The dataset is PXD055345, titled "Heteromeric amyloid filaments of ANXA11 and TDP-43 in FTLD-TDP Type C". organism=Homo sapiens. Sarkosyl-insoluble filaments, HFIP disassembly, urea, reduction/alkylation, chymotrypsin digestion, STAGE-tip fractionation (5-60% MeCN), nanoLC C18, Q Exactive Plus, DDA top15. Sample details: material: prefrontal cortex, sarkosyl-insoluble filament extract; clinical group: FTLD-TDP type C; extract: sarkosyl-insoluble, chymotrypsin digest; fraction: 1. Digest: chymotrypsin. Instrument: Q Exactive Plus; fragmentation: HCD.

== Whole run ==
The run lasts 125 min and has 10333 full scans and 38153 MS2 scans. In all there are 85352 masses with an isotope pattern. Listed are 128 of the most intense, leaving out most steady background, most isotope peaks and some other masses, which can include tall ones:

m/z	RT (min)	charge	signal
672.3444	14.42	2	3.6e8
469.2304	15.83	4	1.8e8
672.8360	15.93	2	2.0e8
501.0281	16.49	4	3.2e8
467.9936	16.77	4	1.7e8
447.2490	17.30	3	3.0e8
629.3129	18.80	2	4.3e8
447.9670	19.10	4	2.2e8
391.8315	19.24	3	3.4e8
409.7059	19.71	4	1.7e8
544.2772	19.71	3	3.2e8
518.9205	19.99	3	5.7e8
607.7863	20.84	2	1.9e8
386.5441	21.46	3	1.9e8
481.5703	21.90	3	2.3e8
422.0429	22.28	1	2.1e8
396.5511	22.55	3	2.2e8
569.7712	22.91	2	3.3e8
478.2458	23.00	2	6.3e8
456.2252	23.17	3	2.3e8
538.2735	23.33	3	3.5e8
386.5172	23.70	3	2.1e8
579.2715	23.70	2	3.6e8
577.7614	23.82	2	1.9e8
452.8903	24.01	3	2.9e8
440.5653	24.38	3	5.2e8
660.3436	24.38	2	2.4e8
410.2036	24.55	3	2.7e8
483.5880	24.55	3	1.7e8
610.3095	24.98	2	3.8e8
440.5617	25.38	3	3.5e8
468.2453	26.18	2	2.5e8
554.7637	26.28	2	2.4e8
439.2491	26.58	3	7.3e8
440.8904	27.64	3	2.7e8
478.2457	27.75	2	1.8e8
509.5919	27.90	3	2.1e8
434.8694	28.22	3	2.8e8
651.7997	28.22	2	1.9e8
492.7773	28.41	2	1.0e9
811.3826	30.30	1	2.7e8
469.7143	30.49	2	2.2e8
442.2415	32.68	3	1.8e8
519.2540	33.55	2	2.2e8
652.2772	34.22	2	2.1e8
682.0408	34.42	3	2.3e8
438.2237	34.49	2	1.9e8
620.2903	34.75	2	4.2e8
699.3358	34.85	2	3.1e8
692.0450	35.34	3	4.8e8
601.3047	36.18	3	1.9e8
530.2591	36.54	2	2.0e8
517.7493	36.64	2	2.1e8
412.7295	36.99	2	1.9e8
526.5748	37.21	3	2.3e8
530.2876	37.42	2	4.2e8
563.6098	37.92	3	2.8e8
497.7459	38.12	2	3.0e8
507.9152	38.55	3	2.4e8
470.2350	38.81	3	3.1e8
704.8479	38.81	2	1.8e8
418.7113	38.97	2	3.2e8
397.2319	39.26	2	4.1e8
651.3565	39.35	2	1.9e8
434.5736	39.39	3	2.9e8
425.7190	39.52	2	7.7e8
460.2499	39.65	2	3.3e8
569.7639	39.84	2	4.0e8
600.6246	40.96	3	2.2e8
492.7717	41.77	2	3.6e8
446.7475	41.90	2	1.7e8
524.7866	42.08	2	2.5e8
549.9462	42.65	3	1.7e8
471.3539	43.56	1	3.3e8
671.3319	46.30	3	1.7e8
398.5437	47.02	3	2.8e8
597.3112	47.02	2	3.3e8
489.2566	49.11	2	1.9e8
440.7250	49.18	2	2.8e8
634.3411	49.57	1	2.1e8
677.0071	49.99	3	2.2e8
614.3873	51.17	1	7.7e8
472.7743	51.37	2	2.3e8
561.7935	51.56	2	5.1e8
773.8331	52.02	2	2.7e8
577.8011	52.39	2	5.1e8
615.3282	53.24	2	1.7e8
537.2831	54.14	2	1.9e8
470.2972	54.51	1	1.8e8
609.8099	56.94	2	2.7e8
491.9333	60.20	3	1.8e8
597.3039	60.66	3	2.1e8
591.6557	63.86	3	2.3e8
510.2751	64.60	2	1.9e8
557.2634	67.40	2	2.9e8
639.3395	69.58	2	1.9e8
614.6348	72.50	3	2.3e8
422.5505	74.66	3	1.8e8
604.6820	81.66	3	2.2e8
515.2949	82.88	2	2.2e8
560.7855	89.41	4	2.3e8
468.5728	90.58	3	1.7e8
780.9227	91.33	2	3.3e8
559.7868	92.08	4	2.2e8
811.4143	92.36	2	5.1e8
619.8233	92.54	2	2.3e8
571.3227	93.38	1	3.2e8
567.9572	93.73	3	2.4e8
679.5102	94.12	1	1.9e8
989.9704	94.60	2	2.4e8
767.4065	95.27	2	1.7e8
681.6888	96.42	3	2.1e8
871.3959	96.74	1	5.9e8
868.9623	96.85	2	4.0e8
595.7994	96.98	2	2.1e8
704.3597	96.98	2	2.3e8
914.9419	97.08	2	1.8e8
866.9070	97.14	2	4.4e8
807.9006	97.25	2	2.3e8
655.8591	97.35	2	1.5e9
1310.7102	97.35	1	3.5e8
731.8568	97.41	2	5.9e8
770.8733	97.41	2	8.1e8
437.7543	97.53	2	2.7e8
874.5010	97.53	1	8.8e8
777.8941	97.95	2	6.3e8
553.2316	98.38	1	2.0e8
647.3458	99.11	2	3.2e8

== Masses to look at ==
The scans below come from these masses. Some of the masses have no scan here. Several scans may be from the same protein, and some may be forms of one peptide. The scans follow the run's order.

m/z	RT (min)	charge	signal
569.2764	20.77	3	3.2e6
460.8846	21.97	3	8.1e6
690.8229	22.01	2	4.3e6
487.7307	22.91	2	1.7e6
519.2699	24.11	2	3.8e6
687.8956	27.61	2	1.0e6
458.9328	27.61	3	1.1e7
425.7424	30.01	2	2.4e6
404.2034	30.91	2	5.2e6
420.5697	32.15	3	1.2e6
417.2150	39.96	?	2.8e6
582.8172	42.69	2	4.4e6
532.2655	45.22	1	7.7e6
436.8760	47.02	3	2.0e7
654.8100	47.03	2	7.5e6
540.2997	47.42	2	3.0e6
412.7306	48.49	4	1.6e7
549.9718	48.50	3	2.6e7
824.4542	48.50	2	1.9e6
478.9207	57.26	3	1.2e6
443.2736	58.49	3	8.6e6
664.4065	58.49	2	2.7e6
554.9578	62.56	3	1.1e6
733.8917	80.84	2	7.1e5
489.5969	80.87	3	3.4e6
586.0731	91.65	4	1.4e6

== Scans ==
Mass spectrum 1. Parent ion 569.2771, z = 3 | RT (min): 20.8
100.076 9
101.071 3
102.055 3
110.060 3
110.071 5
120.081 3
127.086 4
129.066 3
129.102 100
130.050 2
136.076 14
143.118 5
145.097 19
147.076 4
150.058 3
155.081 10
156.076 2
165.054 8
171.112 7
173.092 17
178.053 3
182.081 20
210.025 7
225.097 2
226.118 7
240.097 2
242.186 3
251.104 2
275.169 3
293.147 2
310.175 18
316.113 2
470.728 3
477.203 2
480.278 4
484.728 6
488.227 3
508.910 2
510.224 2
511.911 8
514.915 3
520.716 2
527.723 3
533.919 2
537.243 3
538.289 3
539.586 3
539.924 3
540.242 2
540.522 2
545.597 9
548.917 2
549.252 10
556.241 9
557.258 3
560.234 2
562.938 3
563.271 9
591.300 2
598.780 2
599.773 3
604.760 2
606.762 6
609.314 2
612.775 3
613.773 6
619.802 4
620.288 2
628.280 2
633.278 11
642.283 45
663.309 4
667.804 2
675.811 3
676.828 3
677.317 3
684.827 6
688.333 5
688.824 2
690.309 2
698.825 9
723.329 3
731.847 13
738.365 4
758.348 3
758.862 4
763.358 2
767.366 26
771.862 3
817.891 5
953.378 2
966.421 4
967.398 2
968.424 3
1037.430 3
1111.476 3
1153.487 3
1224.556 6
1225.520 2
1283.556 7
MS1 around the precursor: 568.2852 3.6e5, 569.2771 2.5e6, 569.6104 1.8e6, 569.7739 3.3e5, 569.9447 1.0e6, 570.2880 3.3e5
Peak identities: {"y_1 +Y": 182.081, "y_2 +K": 310.175, "y_4 +GL": 480.278, "y_10++": 619.802, "y_11++ +H": 688.333, "y_12++ +S": 731.847, "y_13++ +A": 767.366, "y_13+++": 511.911, "y_14++ +T": 817.891, "y_14+++": 545.597, "b_2 +AT": 173.092, "b_7": 738.365, "b_9++ +TE": 484.728, "b_10++ +E": 549.252, "b_11++ +E": 613.773, "b_12 +G": 1283.556, "b_12++": 642.283, "b_13++ +L": 698.825, "y_2-NH3": 293.147, "y_2-NH3++": 147.076, "y_12-NH3++": 723.329, "b_2-H2O": 155.081, "b_3-H2O": 226.118, "b_10-H2O++": 540.242, "b_12-H2O++": 633.278, "b_13-NH3++": 690.309, "a_2": 145.097, "precursor-H2O+++": 563.271, "int GL-CO": 143.118, "int GL": 171.112, "int SH": 225.097, "int LK": 242.186, "int EEG": 316.113, "E immonium": 102.055, "H immonium": 110.071, "Y immonium": 136.076}
Match: ATASHRNTEEEGLKY
Reliability: 99%
Protein: Bcl-2-associated transcription factor 1 (BCLAF1, Q9NYF8)

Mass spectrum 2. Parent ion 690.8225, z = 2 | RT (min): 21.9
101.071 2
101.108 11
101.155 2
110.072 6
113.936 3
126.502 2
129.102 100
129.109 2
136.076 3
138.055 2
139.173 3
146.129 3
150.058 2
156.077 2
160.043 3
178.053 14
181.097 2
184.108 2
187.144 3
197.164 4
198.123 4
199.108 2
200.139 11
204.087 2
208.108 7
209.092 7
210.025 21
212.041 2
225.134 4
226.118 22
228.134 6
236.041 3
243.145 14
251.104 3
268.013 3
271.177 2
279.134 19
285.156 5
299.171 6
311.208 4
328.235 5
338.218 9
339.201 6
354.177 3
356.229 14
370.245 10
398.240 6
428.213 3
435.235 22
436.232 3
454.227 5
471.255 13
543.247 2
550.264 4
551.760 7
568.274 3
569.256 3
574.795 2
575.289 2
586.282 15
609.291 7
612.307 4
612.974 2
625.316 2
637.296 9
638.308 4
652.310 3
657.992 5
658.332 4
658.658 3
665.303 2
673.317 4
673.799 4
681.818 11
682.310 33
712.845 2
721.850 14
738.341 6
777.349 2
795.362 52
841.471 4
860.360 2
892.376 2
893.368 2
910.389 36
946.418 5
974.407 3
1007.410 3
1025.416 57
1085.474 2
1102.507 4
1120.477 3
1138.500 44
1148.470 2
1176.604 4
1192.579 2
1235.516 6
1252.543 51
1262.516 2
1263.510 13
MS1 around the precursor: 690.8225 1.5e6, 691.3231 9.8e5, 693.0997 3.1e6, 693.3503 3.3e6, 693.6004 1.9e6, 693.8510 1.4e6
Peak identities: {"y_2 +PY": 279.134, "y_3 +R": 435.235, "y_4 +D": 550.264, "y_5 +S": 637.296, "y_6 +T": 738.341, "y_7 +G": 795.362, "y_8 +D": 910.389, "y_9 +D": 1025.416, "y_10 +I": 1138.500, "y_11 +N": 1252.543, "b_2 +KN": 243.145, "b_3 +I": 356.229, "b_4 +D": 471.255, "b_5 +D": 586.282, "b_9": 946.418, "b_10 +R": 1102.507, "b_10++": 551.760, "y_7-H2O": 777.349, "y_8-H2O": 892.376, "y_8-NH3": 893.368, "y_9-H2O": 1007.410, "y_11-NH3": 1235.516, "b_2-H2O": 225.134, "b_2-NH3": 226.118, "b_3-H2O": 338.218, "b_3-NH3": 339.201, "b_4-NH3": 454.227, "b_5-H2O": 568.274, "b_5-NH3": 569.256, "b_10-NH3++": 543.247, "a_1": 101.108, "a_3": 328.235, "precursor-H2O++": 681.818, "precursor-NH3++": 682.310, "int NI-CO": 200.139, "int NI": 228.134, "Y immonium": 136.076}
Match: KNIDDGTSDRPY
Reliability: 99%
Protein: Large ribosomal subunit protein eL27 (RPL27, P61353)

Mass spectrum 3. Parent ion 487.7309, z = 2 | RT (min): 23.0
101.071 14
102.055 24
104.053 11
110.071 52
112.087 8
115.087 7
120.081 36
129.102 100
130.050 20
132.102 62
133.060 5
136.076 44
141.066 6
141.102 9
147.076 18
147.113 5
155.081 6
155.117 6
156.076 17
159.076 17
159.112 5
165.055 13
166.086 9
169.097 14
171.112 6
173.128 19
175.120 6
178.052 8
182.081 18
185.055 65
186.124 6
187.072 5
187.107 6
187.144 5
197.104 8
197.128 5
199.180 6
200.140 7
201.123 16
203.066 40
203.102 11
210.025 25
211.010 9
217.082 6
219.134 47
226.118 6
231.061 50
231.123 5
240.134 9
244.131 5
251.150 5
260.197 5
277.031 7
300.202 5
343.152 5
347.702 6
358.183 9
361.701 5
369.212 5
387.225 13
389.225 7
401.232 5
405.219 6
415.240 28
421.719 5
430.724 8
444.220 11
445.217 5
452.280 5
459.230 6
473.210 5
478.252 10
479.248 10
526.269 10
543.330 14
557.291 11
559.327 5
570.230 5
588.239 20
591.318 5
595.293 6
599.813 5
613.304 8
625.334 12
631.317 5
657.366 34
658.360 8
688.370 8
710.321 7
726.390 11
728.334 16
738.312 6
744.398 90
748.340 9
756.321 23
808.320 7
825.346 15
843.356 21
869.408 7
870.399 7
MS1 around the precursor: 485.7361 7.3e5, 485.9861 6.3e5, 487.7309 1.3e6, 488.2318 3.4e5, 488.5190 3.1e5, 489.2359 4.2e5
Peak identities: {"y_1 +L": 132.102, "y_2 +S": 219.134, "y_4 +PA": 387.225, "y_5 +R": 543.330, "y_6 +N": 657.366, "y_7 +S": 744.398, "b_2 +DD": 231.061, "b_5 +SNR": 588.239, "b_6++ +P": 343.152, "b_7 +A": 756.321, "b_8 +S": 843.356, "y_2-H2O": 201.123, "y_4-H2O": 369.212, "y_7-H2O": 726.390, "b_5-H2O": 570.230, "b_7-H2O": 738.312, "b_8-H2O": 825.346, "a_2": 203.066, "a_7": 728.334, "int SNR": 358.183, "int DSNR": 473.210, "R-NH3 immonium": 112.087}
Match: DDSNRPASL
Reliability: 99%
Protein: Bcl-2-associated transcription factor 1 (BCLAF1, Q9NYF8)

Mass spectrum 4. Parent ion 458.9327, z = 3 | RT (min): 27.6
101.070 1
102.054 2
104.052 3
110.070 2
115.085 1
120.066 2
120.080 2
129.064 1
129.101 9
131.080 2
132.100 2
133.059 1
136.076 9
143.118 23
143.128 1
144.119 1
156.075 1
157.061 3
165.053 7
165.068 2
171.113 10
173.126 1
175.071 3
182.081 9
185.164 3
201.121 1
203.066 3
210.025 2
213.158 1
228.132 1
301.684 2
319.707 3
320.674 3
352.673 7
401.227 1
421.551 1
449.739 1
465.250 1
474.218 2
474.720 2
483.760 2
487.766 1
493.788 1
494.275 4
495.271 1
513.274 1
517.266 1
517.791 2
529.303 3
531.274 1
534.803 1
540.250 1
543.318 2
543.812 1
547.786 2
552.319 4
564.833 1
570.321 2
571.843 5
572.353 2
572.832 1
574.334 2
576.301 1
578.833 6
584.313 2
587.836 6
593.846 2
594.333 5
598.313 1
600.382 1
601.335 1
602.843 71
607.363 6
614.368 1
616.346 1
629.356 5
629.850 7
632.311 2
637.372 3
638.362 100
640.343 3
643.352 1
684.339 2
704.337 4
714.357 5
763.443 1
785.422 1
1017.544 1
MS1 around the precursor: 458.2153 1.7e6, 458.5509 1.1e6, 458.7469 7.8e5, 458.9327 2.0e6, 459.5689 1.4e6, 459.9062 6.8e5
Peak identities: {"y_1 +T": 120.066, "y_5": 600.382, "y_6 +Y": 763.443, "y_8++ +DR": 517.791, "y_9++ +I": 574.334, "y_10++ +G": 602.843, "y_11++ +A": 638.362, "b_2 +VA": 171.113, "b_3 +G": 228.132, "b_10++": 578.833, "y_1-H2O": 102.054, "y_2-H2O": 201.121, "y_8-NH3": 1017.544, "y_11-H2O++": 629.356, "y_11-NH3++": 629.850, "b_6-H2O": 594.333, "b_10-NH3++": 570.321, "a_2": 143.118, "int AG-CO": 101.070, "int AG": 129.064, "Y immonium": 136.076, "a_2 isotope": 144.119}
Match: VAGIDRYPRKVT
Reliability: 99%
Protein: Large ribosomal subunit protein eL27 (RPL27, P61353)

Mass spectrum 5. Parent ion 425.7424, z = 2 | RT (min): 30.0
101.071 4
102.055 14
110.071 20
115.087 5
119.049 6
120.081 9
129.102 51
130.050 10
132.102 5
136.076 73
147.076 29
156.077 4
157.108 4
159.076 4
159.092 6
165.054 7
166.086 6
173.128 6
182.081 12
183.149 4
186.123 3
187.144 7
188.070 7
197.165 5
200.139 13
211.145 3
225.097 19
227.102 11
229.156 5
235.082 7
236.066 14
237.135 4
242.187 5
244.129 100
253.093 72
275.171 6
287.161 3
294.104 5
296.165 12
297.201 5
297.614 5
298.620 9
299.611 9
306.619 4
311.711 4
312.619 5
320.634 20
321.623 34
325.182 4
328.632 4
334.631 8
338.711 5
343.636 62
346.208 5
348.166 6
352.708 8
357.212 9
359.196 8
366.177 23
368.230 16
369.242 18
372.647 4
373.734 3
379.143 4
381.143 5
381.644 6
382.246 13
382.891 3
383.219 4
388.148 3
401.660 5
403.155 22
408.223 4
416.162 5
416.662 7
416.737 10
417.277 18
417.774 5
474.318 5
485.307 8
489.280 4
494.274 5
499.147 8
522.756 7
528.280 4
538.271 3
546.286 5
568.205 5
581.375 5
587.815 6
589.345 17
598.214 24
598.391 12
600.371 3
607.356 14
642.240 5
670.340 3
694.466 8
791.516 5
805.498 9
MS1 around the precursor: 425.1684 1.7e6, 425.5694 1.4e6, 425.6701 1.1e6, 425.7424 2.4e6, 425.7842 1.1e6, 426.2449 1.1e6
Peak identities: {"y_1 +Q": 147.076, "y_2 +P": 244.129, "y_3 +L": 357.212, "y_4 +K": 485.307, "y_5 +I": 598.391, "y_6++ +H": 368.230, "b_2 +DH": 253.093, "b_3 +I": 366.177, "b_4 +K": 494.274, "b_5 +L": 607.356, "b_6++ +P": 352.708, "y_1-NH3": 130.050, "y_2-NH3": 227.102, "b_2-H2O": 235.082, "b_3-H2O": 348.166, "b_5-H2O": 589.345, "a_2": 225.097, "precursor-H2O++": 416.737, "Q immonium": 101.071, "H immonium": 110.071}
Match: DHIKLPQ
Reliability: 99%
Protein: Bcl-2-associated transcription factor 1 (BCLAF1, Q9NYF8)

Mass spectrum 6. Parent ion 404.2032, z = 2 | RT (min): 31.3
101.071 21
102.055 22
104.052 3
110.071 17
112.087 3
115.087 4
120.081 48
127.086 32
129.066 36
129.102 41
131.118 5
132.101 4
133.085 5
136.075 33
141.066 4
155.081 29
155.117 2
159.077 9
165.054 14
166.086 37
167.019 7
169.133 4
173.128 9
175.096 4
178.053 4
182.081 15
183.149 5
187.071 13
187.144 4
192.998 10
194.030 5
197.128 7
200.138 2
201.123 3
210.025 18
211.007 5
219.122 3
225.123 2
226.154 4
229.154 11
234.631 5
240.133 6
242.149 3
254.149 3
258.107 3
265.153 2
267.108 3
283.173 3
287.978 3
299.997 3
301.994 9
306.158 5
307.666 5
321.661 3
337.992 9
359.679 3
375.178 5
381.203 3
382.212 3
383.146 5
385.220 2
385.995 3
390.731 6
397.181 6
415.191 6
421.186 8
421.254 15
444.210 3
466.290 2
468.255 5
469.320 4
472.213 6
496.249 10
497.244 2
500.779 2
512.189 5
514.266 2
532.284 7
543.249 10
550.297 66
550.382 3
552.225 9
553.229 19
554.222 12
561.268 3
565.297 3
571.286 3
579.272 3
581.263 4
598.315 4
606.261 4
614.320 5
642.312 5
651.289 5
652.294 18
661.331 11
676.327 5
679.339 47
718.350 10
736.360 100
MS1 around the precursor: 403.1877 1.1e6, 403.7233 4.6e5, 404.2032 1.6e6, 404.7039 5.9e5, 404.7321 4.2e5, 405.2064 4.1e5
Peak identities: {"y_1 +F": 166.086, "y_2 +V": 265.153, "y_3 +R": 421.254, "y_4 +E": 550.297, "y_5 +E": 679.339, "y_6 +G": 736.360, "b_2 +AG": 129.066, "b_3 +E": 258.107, "b_5 +ER": 543.249, "b_6 +V": 642.312, "b_6++": 321.661, "y_4-H2O": 532.284, "y_5-H2O": 661.331, "y_6-H2O": 718.350, "y_6-H2O++": 359.679, "a_2": 101.071, "a_6": 614.320, "int GE-CO": 159.077, "int GE": 187.071, "int ERV": 385.220, "int EER-H2O": 397.181, "int EER": 415.191, "int GEER": 472.213, "E immonium": 102.055, "R-NH3 immonium": 112.087, "F immonium": 120.081}
Match: AGEERVF
Reliability: 99%
Protein: Bcl-2-associated transcription factor 1 (BCLAF1, Q9NYF8)

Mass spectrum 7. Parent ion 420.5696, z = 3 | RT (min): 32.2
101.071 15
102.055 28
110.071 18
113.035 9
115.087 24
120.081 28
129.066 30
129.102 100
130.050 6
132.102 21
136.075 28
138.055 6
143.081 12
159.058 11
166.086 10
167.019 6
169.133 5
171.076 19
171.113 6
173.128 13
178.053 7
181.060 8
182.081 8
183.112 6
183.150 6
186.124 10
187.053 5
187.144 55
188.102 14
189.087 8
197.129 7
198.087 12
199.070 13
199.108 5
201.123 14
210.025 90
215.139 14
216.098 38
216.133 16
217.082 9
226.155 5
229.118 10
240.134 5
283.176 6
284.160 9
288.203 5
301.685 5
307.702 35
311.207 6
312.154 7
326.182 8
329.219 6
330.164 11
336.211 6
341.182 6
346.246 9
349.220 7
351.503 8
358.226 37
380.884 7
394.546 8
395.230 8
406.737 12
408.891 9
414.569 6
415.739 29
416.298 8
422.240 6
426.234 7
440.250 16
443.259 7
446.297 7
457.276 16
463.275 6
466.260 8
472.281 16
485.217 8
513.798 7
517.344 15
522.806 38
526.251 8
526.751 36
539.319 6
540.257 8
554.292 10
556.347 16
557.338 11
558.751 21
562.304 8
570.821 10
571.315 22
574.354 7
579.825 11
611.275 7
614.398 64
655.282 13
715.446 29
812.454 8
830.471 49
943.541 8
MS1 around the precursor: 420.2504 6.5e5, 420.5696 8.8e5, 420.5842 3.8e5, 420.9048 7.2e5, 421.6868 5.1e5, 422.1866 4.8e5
Peak identities: {"y_1 +L": 132.102, "y_2 +R": 288.203, "y_3 +K": 416.298, "y_4 +T": 517.344, "y_5 +P": 614.398, "y_5++": 307.702, "y_6 +T": 715.446, "y_6++": 358.226, "y_7 +D": 830.471, "y_7++": 415.739, "y_8++ +L": 472.281, "y_9++ +T": 522.806, "y_10++ +N": 579.825, "b_2 +TN": 216.098, "y_6-H2O++": 349.220, "y_7-H2O": 812.454, "y_7-H2O++": 406.737, "y_8-H2O++": 463.275, "y_9-H2O++": 513.798, "y_10-H2O++": 570.821, "y_10-NH3++": 571.315, "b_2-H2O": 198.087, "b_2-NH3": 199.070, "a_2": 188.102, "precursor-H2O+++": 414.569, "int TLD-H2O": 312.154, "int TLD": 330.164}
Match: TNTLDTPTKRL
Reliability: 99%
Protein: Hydroxysteroid dehydrogenase-like protein 2 (HSDL2, Q6YN16)

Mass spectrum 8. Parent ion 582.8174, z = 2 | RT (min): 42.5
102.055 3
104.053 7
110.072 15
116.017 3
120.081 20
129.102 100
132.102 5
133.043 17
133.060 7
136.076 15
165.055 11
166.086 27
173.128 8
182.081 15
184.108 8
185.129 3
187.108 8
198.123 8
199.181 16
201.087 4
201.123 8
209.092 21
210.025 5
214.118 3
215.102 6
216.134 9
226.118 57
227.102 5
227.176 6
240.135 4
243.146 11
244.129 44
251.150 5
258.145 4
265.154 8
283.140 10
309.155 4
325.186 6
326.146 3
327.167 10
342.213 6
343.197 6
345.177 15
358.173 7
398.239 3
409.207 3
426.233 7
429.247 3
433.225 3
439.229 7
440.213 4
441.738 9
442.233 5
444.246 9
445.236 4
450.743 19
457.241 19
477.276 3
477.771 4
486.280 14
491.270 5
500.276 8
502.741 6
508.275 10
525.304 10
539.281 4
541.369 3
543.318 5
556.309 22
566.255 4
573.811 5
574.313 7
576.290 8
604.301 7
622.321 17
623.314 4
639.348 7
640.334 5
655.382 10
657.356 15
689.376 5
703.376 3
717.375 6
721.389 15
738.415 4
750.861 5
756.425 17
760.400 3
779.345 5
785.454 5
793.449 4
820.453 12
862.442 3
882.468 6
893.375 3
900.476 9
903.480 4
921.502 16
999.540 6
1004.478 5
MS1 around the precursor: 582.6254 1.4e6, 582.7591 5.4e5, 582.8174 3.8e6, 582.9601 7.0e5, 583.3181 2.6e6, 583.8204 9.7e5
Peak identities: {"y_1 +F": 166.086, "y_2 +V": 265.154, "y_4 +KD": 508.275, "y_5 +N": 622.321, "y_6 +V": 721.389, "y_7 +V": 820.453, "y_8 +T": 921.502, "y_9++ +K": 525.304, "b_2 +DK": 244.129, "b_3 +T": 345.177, "b_4 +V": 444.246, "b_5 +V": 543.318, "b_6 +N": 657.356, "b_7 +K": 785.454, "b_8 +D": 900.476, "b_8++": 450.743, "b_9 +V": 999.540, "b_9++": 500.276, "y_5-H2O": 604.301, "y_6-H2O": 703.376, "b_2-H2O": 226.118, "b_2-NH3": 227.102, "b_3-H2O": 327.167, "b_4-H2O": 426.233, "b_6-H2O": 639.348, "b_6-NH3": 640.334, "b_8-H2O": 882.468, "b_8-H2O++": 441.738, "b_8-NH3++": 442.233, "b_9-H2O++": 491.270, "a_2": 216.134, "precursor-H2O++": 573.811, "int TV-CO": 173.128, "int DV-CO": 187.108, "int TV": 201.123, "int VN": 214.118, "int DV": 215.102, "int NK": 243.146, "int VNK": 342.213, "int KDV": 343.197, "int NKD": 358.173, "int VNKD": 457.241, "F immonium": 120.081, "precursor-H2O++ isotope": 574.313}
Match: DKTVVNKDVF
Reliability: 99%
Protein: Large ribosomal subunit protein eL27 (RPL27, P61353)

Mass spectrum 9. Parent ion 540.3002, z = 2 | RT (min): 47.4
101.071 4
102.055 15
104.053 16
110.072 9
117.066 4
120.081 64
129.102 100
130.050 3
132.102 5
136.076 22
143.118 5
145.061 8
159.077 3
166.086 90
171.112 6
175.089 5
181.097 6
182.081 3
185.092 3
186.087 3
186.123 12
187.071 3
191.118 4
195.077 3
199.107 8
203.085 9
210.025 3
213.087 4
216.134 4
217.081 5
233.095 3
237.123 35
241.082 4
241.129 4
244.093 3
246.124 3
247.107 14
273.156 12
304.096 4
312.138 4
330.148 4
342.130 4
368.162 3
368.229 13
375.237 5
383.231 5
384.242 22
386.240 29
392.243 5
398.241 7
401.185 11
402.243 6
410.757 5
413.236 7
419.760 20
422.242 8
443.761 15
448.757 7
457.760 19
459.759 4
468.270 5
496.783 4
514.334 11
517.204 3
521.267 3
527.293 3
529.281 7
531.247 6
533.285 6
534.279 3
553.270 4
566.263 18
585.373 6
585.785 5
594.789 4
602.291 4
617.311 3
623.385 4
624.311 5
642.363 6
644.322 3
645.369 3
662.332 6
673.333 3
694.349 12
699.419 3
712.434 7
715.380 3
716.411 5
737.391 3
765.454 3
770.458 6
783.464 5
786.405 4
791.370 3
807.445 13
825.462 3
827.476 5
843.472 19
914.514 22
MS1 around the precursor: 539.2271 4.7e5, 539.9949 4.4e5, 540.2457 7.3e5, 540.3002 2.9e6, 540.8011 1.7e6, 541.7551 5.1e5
Peak identities: {"y_1 +F": 166.086, "y_2 +A": 237.123, "y_3 +M": 368.162, "y_5 +PT": 566.263, "y_7 +LK": 807.445, "y_8++ +K": 468.270, "y_9++ +G": 496.783, "b_2 +SG": 145.061, "b_3 +K": 273.156, "b_4 +L": 386.240, "b_5 +K": 514.334, "b_7 +PT": 712.434, "b_8 +M": 843.472, "b_8++": 422.242, "b_9 +A": 914.514, "b_9++": 457.760, "y_8-NH3++": 459.759, "b_4-H2O": 368.229, "b_8-H2O": 825.462, "b_8-H2O++": 413.236, "b_9-H2O++": 448.757, "a_2": 117.066, "int PT-CO": 171.112, "int MA-CO": 175.089, "int PT-H2O": 181.097, "int GK": 186.123, "int PT": 199.107, "int MA": 203.085, "int TM": 233.095, "int PTM-H2O": 312.138, "int PTM": 330.148, "int PTMA": 401.185, "M immonium": 104.053, "F immonium": 120.081}
Match: SGKLKPTMAF
Reliability: 99%
Protein: Hydroxysteroid dehydrogenase-like protein 2 (HSDL2, Q6YN16)

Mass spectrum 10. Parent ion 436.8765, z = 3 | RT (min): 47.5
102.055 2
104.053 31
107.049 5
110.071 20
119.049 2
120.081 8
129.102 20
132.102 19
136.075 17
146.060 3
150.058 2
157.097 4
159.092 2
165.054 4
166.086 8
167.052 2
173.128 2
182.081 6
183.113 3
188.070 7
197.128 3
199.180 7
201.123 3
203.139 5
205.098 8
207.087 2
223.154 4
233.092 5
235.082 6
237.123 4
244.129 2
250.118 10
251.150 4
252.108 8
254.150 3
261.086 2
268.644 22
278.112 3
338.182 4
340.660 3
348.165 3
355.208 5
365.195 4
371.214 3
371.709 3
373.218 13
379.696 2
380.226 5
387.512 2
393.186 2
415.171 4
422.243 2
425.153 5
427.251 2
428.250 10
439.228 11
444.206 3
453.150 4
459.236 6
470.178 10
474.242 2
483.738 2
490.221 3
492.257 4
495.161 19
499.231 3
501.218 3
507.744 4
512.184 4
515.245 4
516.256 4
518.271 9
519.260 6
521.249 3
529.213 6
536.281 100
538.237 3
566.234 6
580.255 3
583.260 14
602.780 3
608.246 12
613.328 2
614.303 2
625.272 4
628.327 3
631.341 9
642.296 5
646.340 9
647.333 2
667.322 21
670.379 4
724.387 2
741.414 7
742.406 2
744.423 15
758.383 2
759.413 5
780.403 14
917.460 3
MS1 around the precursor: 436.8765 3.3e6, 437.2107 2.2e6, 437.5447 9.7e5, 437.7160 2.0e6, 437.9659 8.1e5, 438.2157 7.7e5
Peak identities: {"y_1 +Y": 182.081, "y_2 +R": 338.182, "y_3 +T": 439.228, "y_4 +P": 536.281, "y_4++": 268.644, "y_5 +M": 667.322, "y_6 +L": 780.403, "y_7 +H": 917.460, "y_7++": 459.236, "y_8++ +N": 516.256, "b_2 +NY": 278.112, "b_4 +NH": 529.213, "b_5 +L": 642.296, "y_4-H2O": 518.271, "y_8-NH3++": 507.744, "b_2-NH3": 261.086, "b_4-NH3": 512.184, "b_5-NH3": 625.272, "a_2": 250.118, "a_4": 501.218, "a_5": 614.303, "int HL-CO": 223.154, "int HL": 251.150, "int NH": 252.108, "int PTR": 355.208, "int YNH": 415.171, "M immonium": 104.053, "H immonium": 110.071, "Y immonium": 136.075}
Match: NYNHLMPTRY
Reliability: 99%
Protein: Large ribosomal subunit protein eL27 (RPL27, P61353)

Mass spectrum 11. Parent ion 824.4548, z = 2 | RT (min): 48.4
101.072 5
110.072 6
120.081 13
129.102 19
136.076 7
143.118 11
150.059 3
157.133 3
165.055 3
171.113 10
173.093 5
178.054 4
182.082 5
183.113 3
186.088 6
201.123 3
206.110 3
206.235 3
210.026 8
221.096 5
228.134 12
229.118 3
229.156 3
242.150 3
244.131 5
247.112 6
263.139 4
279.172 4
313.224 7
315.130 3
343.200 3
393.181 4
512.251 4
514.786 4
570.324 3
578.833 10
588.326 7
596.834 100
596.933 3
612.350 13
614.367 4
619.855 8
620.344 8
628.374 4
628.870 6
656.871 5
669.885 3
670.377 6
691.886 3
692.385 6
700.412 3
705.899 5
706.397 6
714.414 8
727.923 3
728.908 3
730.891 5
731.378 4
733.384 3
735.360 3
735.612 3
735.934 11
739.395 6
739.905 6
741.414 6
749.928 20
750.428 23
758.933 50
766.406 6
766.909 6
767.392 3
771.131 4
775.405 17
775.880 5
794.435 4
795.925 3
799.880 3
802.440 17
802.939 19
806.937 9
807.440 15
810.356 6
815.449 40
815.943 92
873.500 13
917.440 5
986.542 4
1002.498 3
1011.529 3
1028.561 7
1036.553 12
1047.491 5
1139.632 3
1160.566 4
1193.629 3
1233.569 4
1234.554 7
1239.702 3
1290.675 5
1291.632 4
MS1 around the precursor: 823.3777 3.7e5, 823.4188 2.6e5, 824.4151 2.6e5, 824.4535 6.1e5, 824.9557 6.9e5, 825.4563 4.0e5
Against scan 4, this peptide measures about 273.12 Da heavier. Recurring here: scan 4's b_2, b_3 and b_10++. Shifted by that mass, divided by the ion's charge: scan 4's y_1 to 393.181 (y_4 here), y_5 to 873.500 (y_8 here), y_6 to 1036.553 (y_9 here), y_10++ to 739.395 (y_13++ here).
Peak identities: {"y_1 +M": 150.059, "y_2 +A": 221.096, "y_4 +TA": 393.181, "y_6 +KV": 620.344, "y_8 +PR": 873.500, "y_9 +Y": 1036.553, "y_10++ +R": 596.834, "y_13++ +GID": 739.395, "b_2 +VA": 171.113, "b_3 +G": 228.134, "b_6 +IDR": 612.350, "b_7 +Y": 775.405, "b_9 +PR": 1028.561, "b_9++": 514.786, "b_10++ +K": 578.833, "b_11++ +V": 628.374, "b_13++ +TA": 714.414, "b_14++ +A": 749.928, "y_10-NH3++": 588.326, "y_11-NH3": 1290.675, "y_13-NH3++": 730.891, "y_14-NH3++": 766.406, "b_9-NH3": 1011.529, "b_10-NH3": 1139.632, "b_10-NH3++": 570.324, "b_11-NH3++": 619.855, "b_12-H2O++": 669.885, "b_12-NH3++": 670.377, "b_13-NH3++": 705.899, "b_14-NH3++": 741.414, "a_2": 143.118, "precursor-H2O++": 815.449, "precursor-NH3++": 815.943, "int TA": 173.093, "int VT-H2O": 183.113, "int VT": 201.123, "int ID": 229.118, "int AGI": 242.150, "int TAA": 244.131, "int VTAA": 343.200, "Y immonium": 136.076, "b_11++ isotope": 628.870, "b_13-NH3++ isotope": 706.397, "b_14++ isotope": 750.428, "y_14-NH3++ isotope": 766.909}
Match: VAGIDRYPRKVTAAM
Reliability: 99%
Protein: Large ribosomal subunit protein eL27 (RPL27, P61353)

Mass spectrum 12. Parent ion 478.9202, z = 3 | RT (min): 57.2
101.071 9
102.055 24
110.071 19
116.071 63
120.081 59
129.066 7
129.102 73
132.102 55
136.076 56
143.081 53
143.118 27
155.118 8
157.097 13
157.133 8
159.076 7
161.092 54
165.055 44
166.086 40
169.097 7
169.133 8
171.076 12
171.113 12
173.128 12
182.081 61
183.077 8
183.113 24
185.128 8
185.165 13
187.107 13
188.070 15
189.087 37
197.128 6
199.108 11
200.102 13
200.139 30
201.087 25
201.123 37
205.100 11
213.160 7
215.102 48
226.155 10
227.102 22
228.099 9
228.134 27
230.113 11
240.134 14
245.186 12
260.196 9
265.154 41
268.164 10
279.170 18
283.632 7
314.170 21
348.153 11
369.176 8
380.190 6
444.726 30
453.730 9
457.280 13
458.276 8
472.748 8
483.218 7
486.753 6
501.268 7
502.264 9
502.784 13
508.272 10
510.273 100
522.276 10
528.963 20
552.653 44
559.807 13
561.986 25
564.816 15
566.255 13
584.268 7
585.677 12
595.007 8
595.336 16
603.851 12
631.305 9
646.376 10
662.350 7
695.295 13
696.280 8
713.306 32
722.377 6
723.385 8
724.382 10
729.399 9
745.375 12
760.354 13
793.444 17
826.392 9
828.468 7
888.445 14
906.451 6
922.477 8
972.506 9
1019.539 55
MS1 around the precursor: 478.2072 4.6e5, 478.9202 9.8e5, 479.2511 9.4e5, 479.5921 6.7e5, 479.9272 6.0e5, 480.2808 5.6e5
Peak identities: {"y_1 +L": 132.102, "y_2 +K": 260.196, "y_5 +KEE": 646.376, "y_6 +F": 793.444, "y_8 +PE": 1019.539, "y_8++": 510.273, "y_9++ +V": 559.807, "b_2 +ST": 189.087, "y_8-H2O++": 501.268, "b_2-H2O": 171.076, "b_3-H2O": 228.099, "a_2": 161.092, "int GAV": 228.134, "int TGA": 230.113, "int AVP": 268.164, "int PEFK": 502.264, "int PEFKE": 631.305, "int PEFKEE": 760.354, "E immonium": 102.055, "F immonium": 120.081}
Match: STGAVPEFKEEKL
Reliability: 99%
Protein: Hydroxysteroid dehydrogenase-like protein 2 (HSDL2, Q6YN16)

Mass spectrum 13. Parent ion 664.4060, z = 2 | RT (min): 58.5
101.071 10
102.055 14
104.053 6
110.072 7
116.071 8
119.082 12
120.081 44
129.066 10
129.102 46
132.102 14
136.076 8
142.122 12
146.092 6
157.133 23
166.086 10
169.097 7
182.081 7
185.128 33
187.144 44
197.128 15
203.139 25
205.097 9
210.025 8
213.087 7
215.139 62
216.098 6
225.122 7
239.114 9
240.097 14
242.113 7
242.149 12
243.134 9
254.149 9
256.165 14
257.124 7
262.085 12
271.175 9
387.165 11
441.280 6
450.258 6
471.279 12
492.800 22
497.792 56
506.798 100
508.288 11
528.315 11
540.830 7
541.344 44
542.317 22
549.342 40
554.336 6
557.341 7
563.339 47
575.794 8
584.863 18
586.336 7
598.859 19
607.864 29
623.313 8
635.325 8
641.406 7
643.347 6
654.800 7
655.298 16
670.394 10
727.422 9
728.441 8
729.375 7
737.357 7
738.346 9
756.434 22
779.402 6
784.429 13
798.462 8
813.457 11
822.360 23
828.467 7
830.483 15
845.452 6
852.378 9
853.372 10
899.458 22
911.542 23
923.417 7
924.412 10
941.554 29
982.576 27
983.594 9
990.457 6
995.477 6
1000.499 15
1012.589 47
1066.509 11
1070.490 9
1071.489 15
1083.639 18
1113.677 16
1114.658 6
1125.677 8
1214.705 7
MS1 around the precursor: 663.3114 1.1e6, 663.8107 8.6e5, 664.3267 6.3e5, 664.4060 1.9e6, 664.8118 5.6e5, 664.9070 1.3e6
Peak identities: {"y_1 +L": 132.102, "y_2 +A": 203.139, "y_12": 1113.677, "y_12++": 557.341, "y_13++ +T": 607.864, "b_2 +IT": 215.139, "b_6": 586.336, "b_7 +G": 643.347, "b_8 +I": 756.434, "b_9 +G": 813.457, "b_10 +K": 941.554, "b_10++": 471.279, "b_11 +A": 1012.589, "b_11++": 506.798, "b_12 +I": 1125.677, "b_12++": 563.339, "b_13++ +A": 598.859, "y_2-H2O": 185.128, "y_9-NH3++": 441.280, "b_2-H2O": 197.128, "b_3-H2O": 254.149, "b_11-H2O++": 497.792, "b_12-H2O++": 554.336, "a_2": 187.144, "a_8": 728.441, "int GAS": 216.098, "int AIA": 256.165}
Match: ITGASRGIGKAIAL
Reliability: 99%
Protein: Hydroxysteroid dehydrogenase-like protein 2 (HSDL2, Q6YN16)

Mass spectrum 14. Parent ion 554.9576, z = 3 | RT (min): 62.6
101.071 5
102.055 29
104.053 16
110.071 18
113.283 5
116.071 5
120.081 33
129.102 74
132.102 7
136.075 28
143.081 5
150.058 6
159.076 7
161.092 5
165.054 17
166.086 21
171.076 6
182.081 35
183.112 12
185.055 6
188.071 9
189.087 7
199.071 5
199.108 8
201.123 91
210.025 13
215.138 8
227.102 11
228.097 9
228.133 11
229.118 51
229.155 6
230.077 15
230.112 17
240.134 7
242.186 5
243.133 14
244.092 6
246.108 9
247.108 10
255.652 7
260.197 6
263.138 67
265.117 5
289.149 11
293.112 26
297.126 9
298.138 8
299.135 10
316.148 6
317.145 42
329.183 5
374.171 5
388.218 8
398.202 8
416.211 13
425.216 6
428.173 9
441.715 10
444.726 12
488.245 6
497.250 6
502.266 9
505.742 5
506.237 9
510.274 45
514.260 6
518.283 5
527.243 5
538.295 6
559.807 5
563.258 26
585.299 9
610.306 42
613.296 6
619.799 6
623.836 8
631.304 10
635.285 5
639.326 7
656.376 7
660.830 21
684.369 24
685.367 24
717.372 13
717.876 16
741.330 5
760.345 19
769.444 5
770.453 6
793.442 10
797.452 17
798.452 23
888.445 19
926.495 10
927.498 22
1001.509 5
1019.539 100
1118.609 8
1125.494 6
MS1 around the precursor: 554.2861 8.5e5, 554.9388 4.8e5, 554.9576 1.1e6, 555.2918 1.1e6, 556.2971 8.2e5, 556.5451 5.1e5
Against scan 12, this peptide measures about 228.11 Da heavier. Shared peaks include that scan's y_1, y_2, y_6, y_8, y_8++ and y_9++.
Peak identities: {"y_1 +L": 132.102, "y_2 +K": 260.197, "y_4 +EE": 518.283, "y_6 +FK": 793.442, "y_8 +PE": 1019.539, "y_8++": 510.274, "y_9 +V": 1118.609, "y_9++": 559.807, "y_11++ +GA": 623.836, "y_13++ +ST": 717.876, "b_2 +VE": 229.118, "b_3 +S": 316.148, "y_2-H2O": 242.186, "y_6-H2O++": 388.218, "b_3-H2O": 298.138, "b_6-H2O": 527.243, "a_2": 201.123, "int STG-H2O": 228.097, "int GAV": 228.133, "int TGA": 230.112, "int STG": 246.108, "int STGA": 317.145, "int TGAV": 329.183, "int PEF": 374.171, "int PEFK": 502.266, "int PEFKE": 631.304, "int PEFKEE": 760.345, "E immonium": 102.055, "F immonium": 120.081}
Match: VESTGAVPEFKEEKL
Reliability: 99%
Protein: Hydroxysteroid dehydrogenase-like protein 2 (HSDL2, Q6YN16)

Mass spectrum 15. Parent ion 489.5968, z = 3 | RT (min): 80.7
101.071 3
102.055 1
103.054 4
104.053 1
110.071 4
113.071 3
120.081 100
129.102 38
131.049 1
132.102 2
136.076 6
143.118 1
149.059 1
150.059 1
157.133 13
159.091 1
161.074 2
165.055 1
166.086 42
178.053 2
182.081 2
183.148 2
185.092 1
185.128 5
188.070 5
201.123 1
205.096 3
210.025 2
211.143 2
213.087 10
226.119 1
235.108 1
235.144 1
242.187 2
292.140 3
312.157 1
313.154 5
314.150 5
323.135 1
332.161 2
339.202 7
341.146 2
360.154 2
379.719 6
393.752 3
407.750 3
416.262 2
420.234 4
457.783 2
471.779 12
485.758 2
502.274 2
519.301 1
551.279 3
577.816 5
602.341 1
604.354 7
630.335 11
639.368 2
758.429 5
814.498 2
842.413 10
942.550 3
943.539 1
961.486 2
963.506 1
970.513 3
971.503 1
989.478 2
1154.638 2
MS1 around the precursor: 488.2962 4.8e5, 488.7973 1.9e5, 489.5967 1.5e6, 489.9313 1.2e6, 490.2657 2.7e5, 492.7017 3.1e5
Peak identities: {"y_1 +F": 166.086, "y_2 +F": 313.154, "b_2 +AI": 185.128, "b_6": 604.354, "b_8 +PL": 814.498, "b_8++": 407.750, "b_9 +Q": 942.550, "b_9++": 471.779, "b_11 +PD": 1154.638, "b_11++": 577.816, "a_2": 157.133, "int PL-CO": 183.148, "int PD-CO": 185.092, "int PL": 211.143, "int PD": 213.087, "int QP": 226.119, "int IK": 242.187, "int PGH": 292.140, "int PLQ": 339.202, "int QPD": 341.146, "int PDF": 360.154, "int KPGH": 420.234, "int PGHPL": 502.274, "int PLQPD": 551.279, "int PGHPLQ": 630.335, "Q immonium": 101.071, "H immonium": 110.071, "F immonium": 120.081}
Match: AIKPGHPLQPDFF
Reliability: 99%
Protein: Hydroxysteroid dehydrogenase-like protein 2 (HSDL2, Q6YN16)

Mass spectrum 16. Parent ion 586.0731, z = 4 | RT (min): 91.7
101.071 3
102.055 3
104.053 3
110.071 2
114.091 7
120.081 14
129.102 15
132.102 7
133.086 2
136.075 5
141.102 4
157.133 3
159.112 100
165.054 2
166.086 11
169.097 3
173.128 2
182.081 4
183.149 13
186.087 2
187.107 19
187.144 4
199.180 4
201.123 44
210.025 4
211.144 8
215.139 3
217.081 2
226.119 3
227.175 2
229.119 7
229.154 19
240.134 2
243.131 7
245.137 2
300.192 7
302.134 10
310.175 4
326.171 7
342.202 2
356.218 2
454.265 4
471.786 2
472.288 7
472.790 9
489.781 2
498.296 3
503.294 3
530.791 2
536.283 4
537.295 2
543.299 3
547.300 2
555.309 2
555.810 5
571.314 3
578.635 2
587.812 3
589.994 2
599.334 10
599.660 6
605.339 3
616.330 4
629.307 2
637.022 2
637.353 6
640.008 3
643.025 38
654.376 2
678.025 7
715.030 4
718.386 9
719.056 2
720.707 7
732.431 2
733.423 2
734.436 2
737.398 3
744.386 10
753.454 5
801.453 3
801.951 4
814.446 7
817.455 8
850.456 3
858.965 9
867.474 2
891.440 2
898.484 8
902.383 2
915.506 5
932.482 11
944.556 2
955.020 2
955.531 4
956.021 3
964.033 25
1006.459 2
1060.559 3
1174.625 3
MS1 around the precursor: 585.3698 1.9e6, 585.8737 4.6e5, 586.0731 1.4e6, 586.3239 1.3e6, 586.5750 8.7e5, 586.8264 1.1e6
Peak identities: {"y_1 +L": 132.102, "y_3 +PA": 300.192, "y_5 +RD": 571.314, "y_6 +F": 718.386, "y_7 +V": 817.455, "y_8 +D": 932.482, "y_9++ +K": 530.791, "y_10 +N": 1174.625, "y_10++": 587.812, "y_11++ +V": 637.353, "y_13++ +TV": 737.398, "y_14++ +K": 801.453, "y_15++ +D": 858.965, "y_16++ +L": 915.506, "y_19+++ +DIP": 719.056, "b_2 +SV": 187.107, "b_3 +D": 302.134, "b_17++": 964.033, "b_17+++": 643.025, "y_1-H2O": 114.091, "b_2-H2O": 169.097, "b_17-H2O++": 955.020, "a_2": 159.112, "int TV-CO": 173.128, "int IP-CO": 183.149, "int TV": 201.123, "int IP": 211.144, "int DI": 229.119, "int DIP": 326.171, "int PLDK": 454.265, "int PLDKT": 555.309, "int PLDKTV": 654.376, "F immonium": 120.081, "y_14++ isotope": 801.951}
Match: SVDIPLDKTVVNKDVFRDPAL
Reliability: 98%
Protein: Large ribosomal subunit protein eL27 (RPL27, P61353)

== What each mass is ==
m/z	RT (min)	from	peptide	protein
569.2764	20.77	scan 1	ATASHRNTEEEGLKY	BCLAF1
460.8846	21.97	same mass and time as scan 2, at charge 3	KNIDDGTSDRPY	RPL27
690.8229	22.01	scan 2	KNIDDGTSDRPY	RPL27
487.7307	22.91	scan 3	DDSNRPASL	BCLAF1
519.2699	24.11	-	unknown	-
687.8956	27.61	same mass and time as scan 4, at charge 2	VAGIDRYPRKVT	RPL27
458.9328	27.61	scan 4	VAGIDRYPRKVT	RPL27
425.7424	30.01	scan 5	DHIKLPQ	BCLAF1
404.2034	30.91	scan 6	AGEERVF	BCLAF1
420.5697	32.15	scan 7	TNTLDTPTKRL	HSDL2
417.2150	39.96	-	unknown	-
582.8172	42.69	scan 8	DKTVVNKDVF	RPL27
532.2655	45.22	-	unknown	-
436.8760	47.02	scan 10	NYNHLMPTRY	RPL27
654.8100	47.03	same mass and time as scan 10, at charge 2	NYNHLMPTRY	RPL27
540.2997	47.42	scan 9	SGKLKPTMAF	HSDL2
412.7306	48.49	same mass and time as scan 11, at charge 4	VAGIDRYPRKVTAAM	RPL27
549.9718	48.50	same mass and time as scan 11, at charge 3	VAGIDRYPRKVTAAM	RPL27
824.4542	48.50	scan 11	VAGIDRYPRKVTAAM	RPL27
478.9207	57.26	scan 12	STGAVPEFKEEKL	HSDL2
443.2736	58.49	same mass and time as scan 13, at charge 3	ITGASRGIGKAIAL	HSDL2
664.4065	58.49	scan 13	ITGASRGIGKAIAL	HSDL2
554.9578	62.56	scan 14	VESTGAVPEFKEEKL	HSDL2
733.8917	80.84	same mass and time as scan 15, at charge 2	AIKPGHPLQPDFF	HSDL2
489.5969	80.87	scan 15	AIKPGHPLQPDFF	HSDL2
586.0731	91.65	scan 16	SVDIPLDKTVVNKDVFRDPAL	RPL27

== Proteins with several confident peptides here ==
- Scans 1, 3, 5 and 6: 4 peptides of Bcl-2-associated transcription factor 1 (BCLAF1, Q9NYF8). These scans cover residues 424-438, 557-565, 590-596 and 669-675 of its 920 residues.
- Scans 2, 4, 8, 10, 11 and 16: 6 peptides of Large ribosomal subunit protein eL27 (RPL27, P61353). These scans cover residues 27-38, 43-57 and 76-106 of its 136 residues.
- Scans 7, 9, 12, 13, 14 and 15: 6 peptides of Hydroxysteroid dehydrogenase-like protein 2 (HSDL2, Q6YN16). These scans cover residues 15-28, 108-118, 261-273, 285-299 and 381-390 of its 418 residues.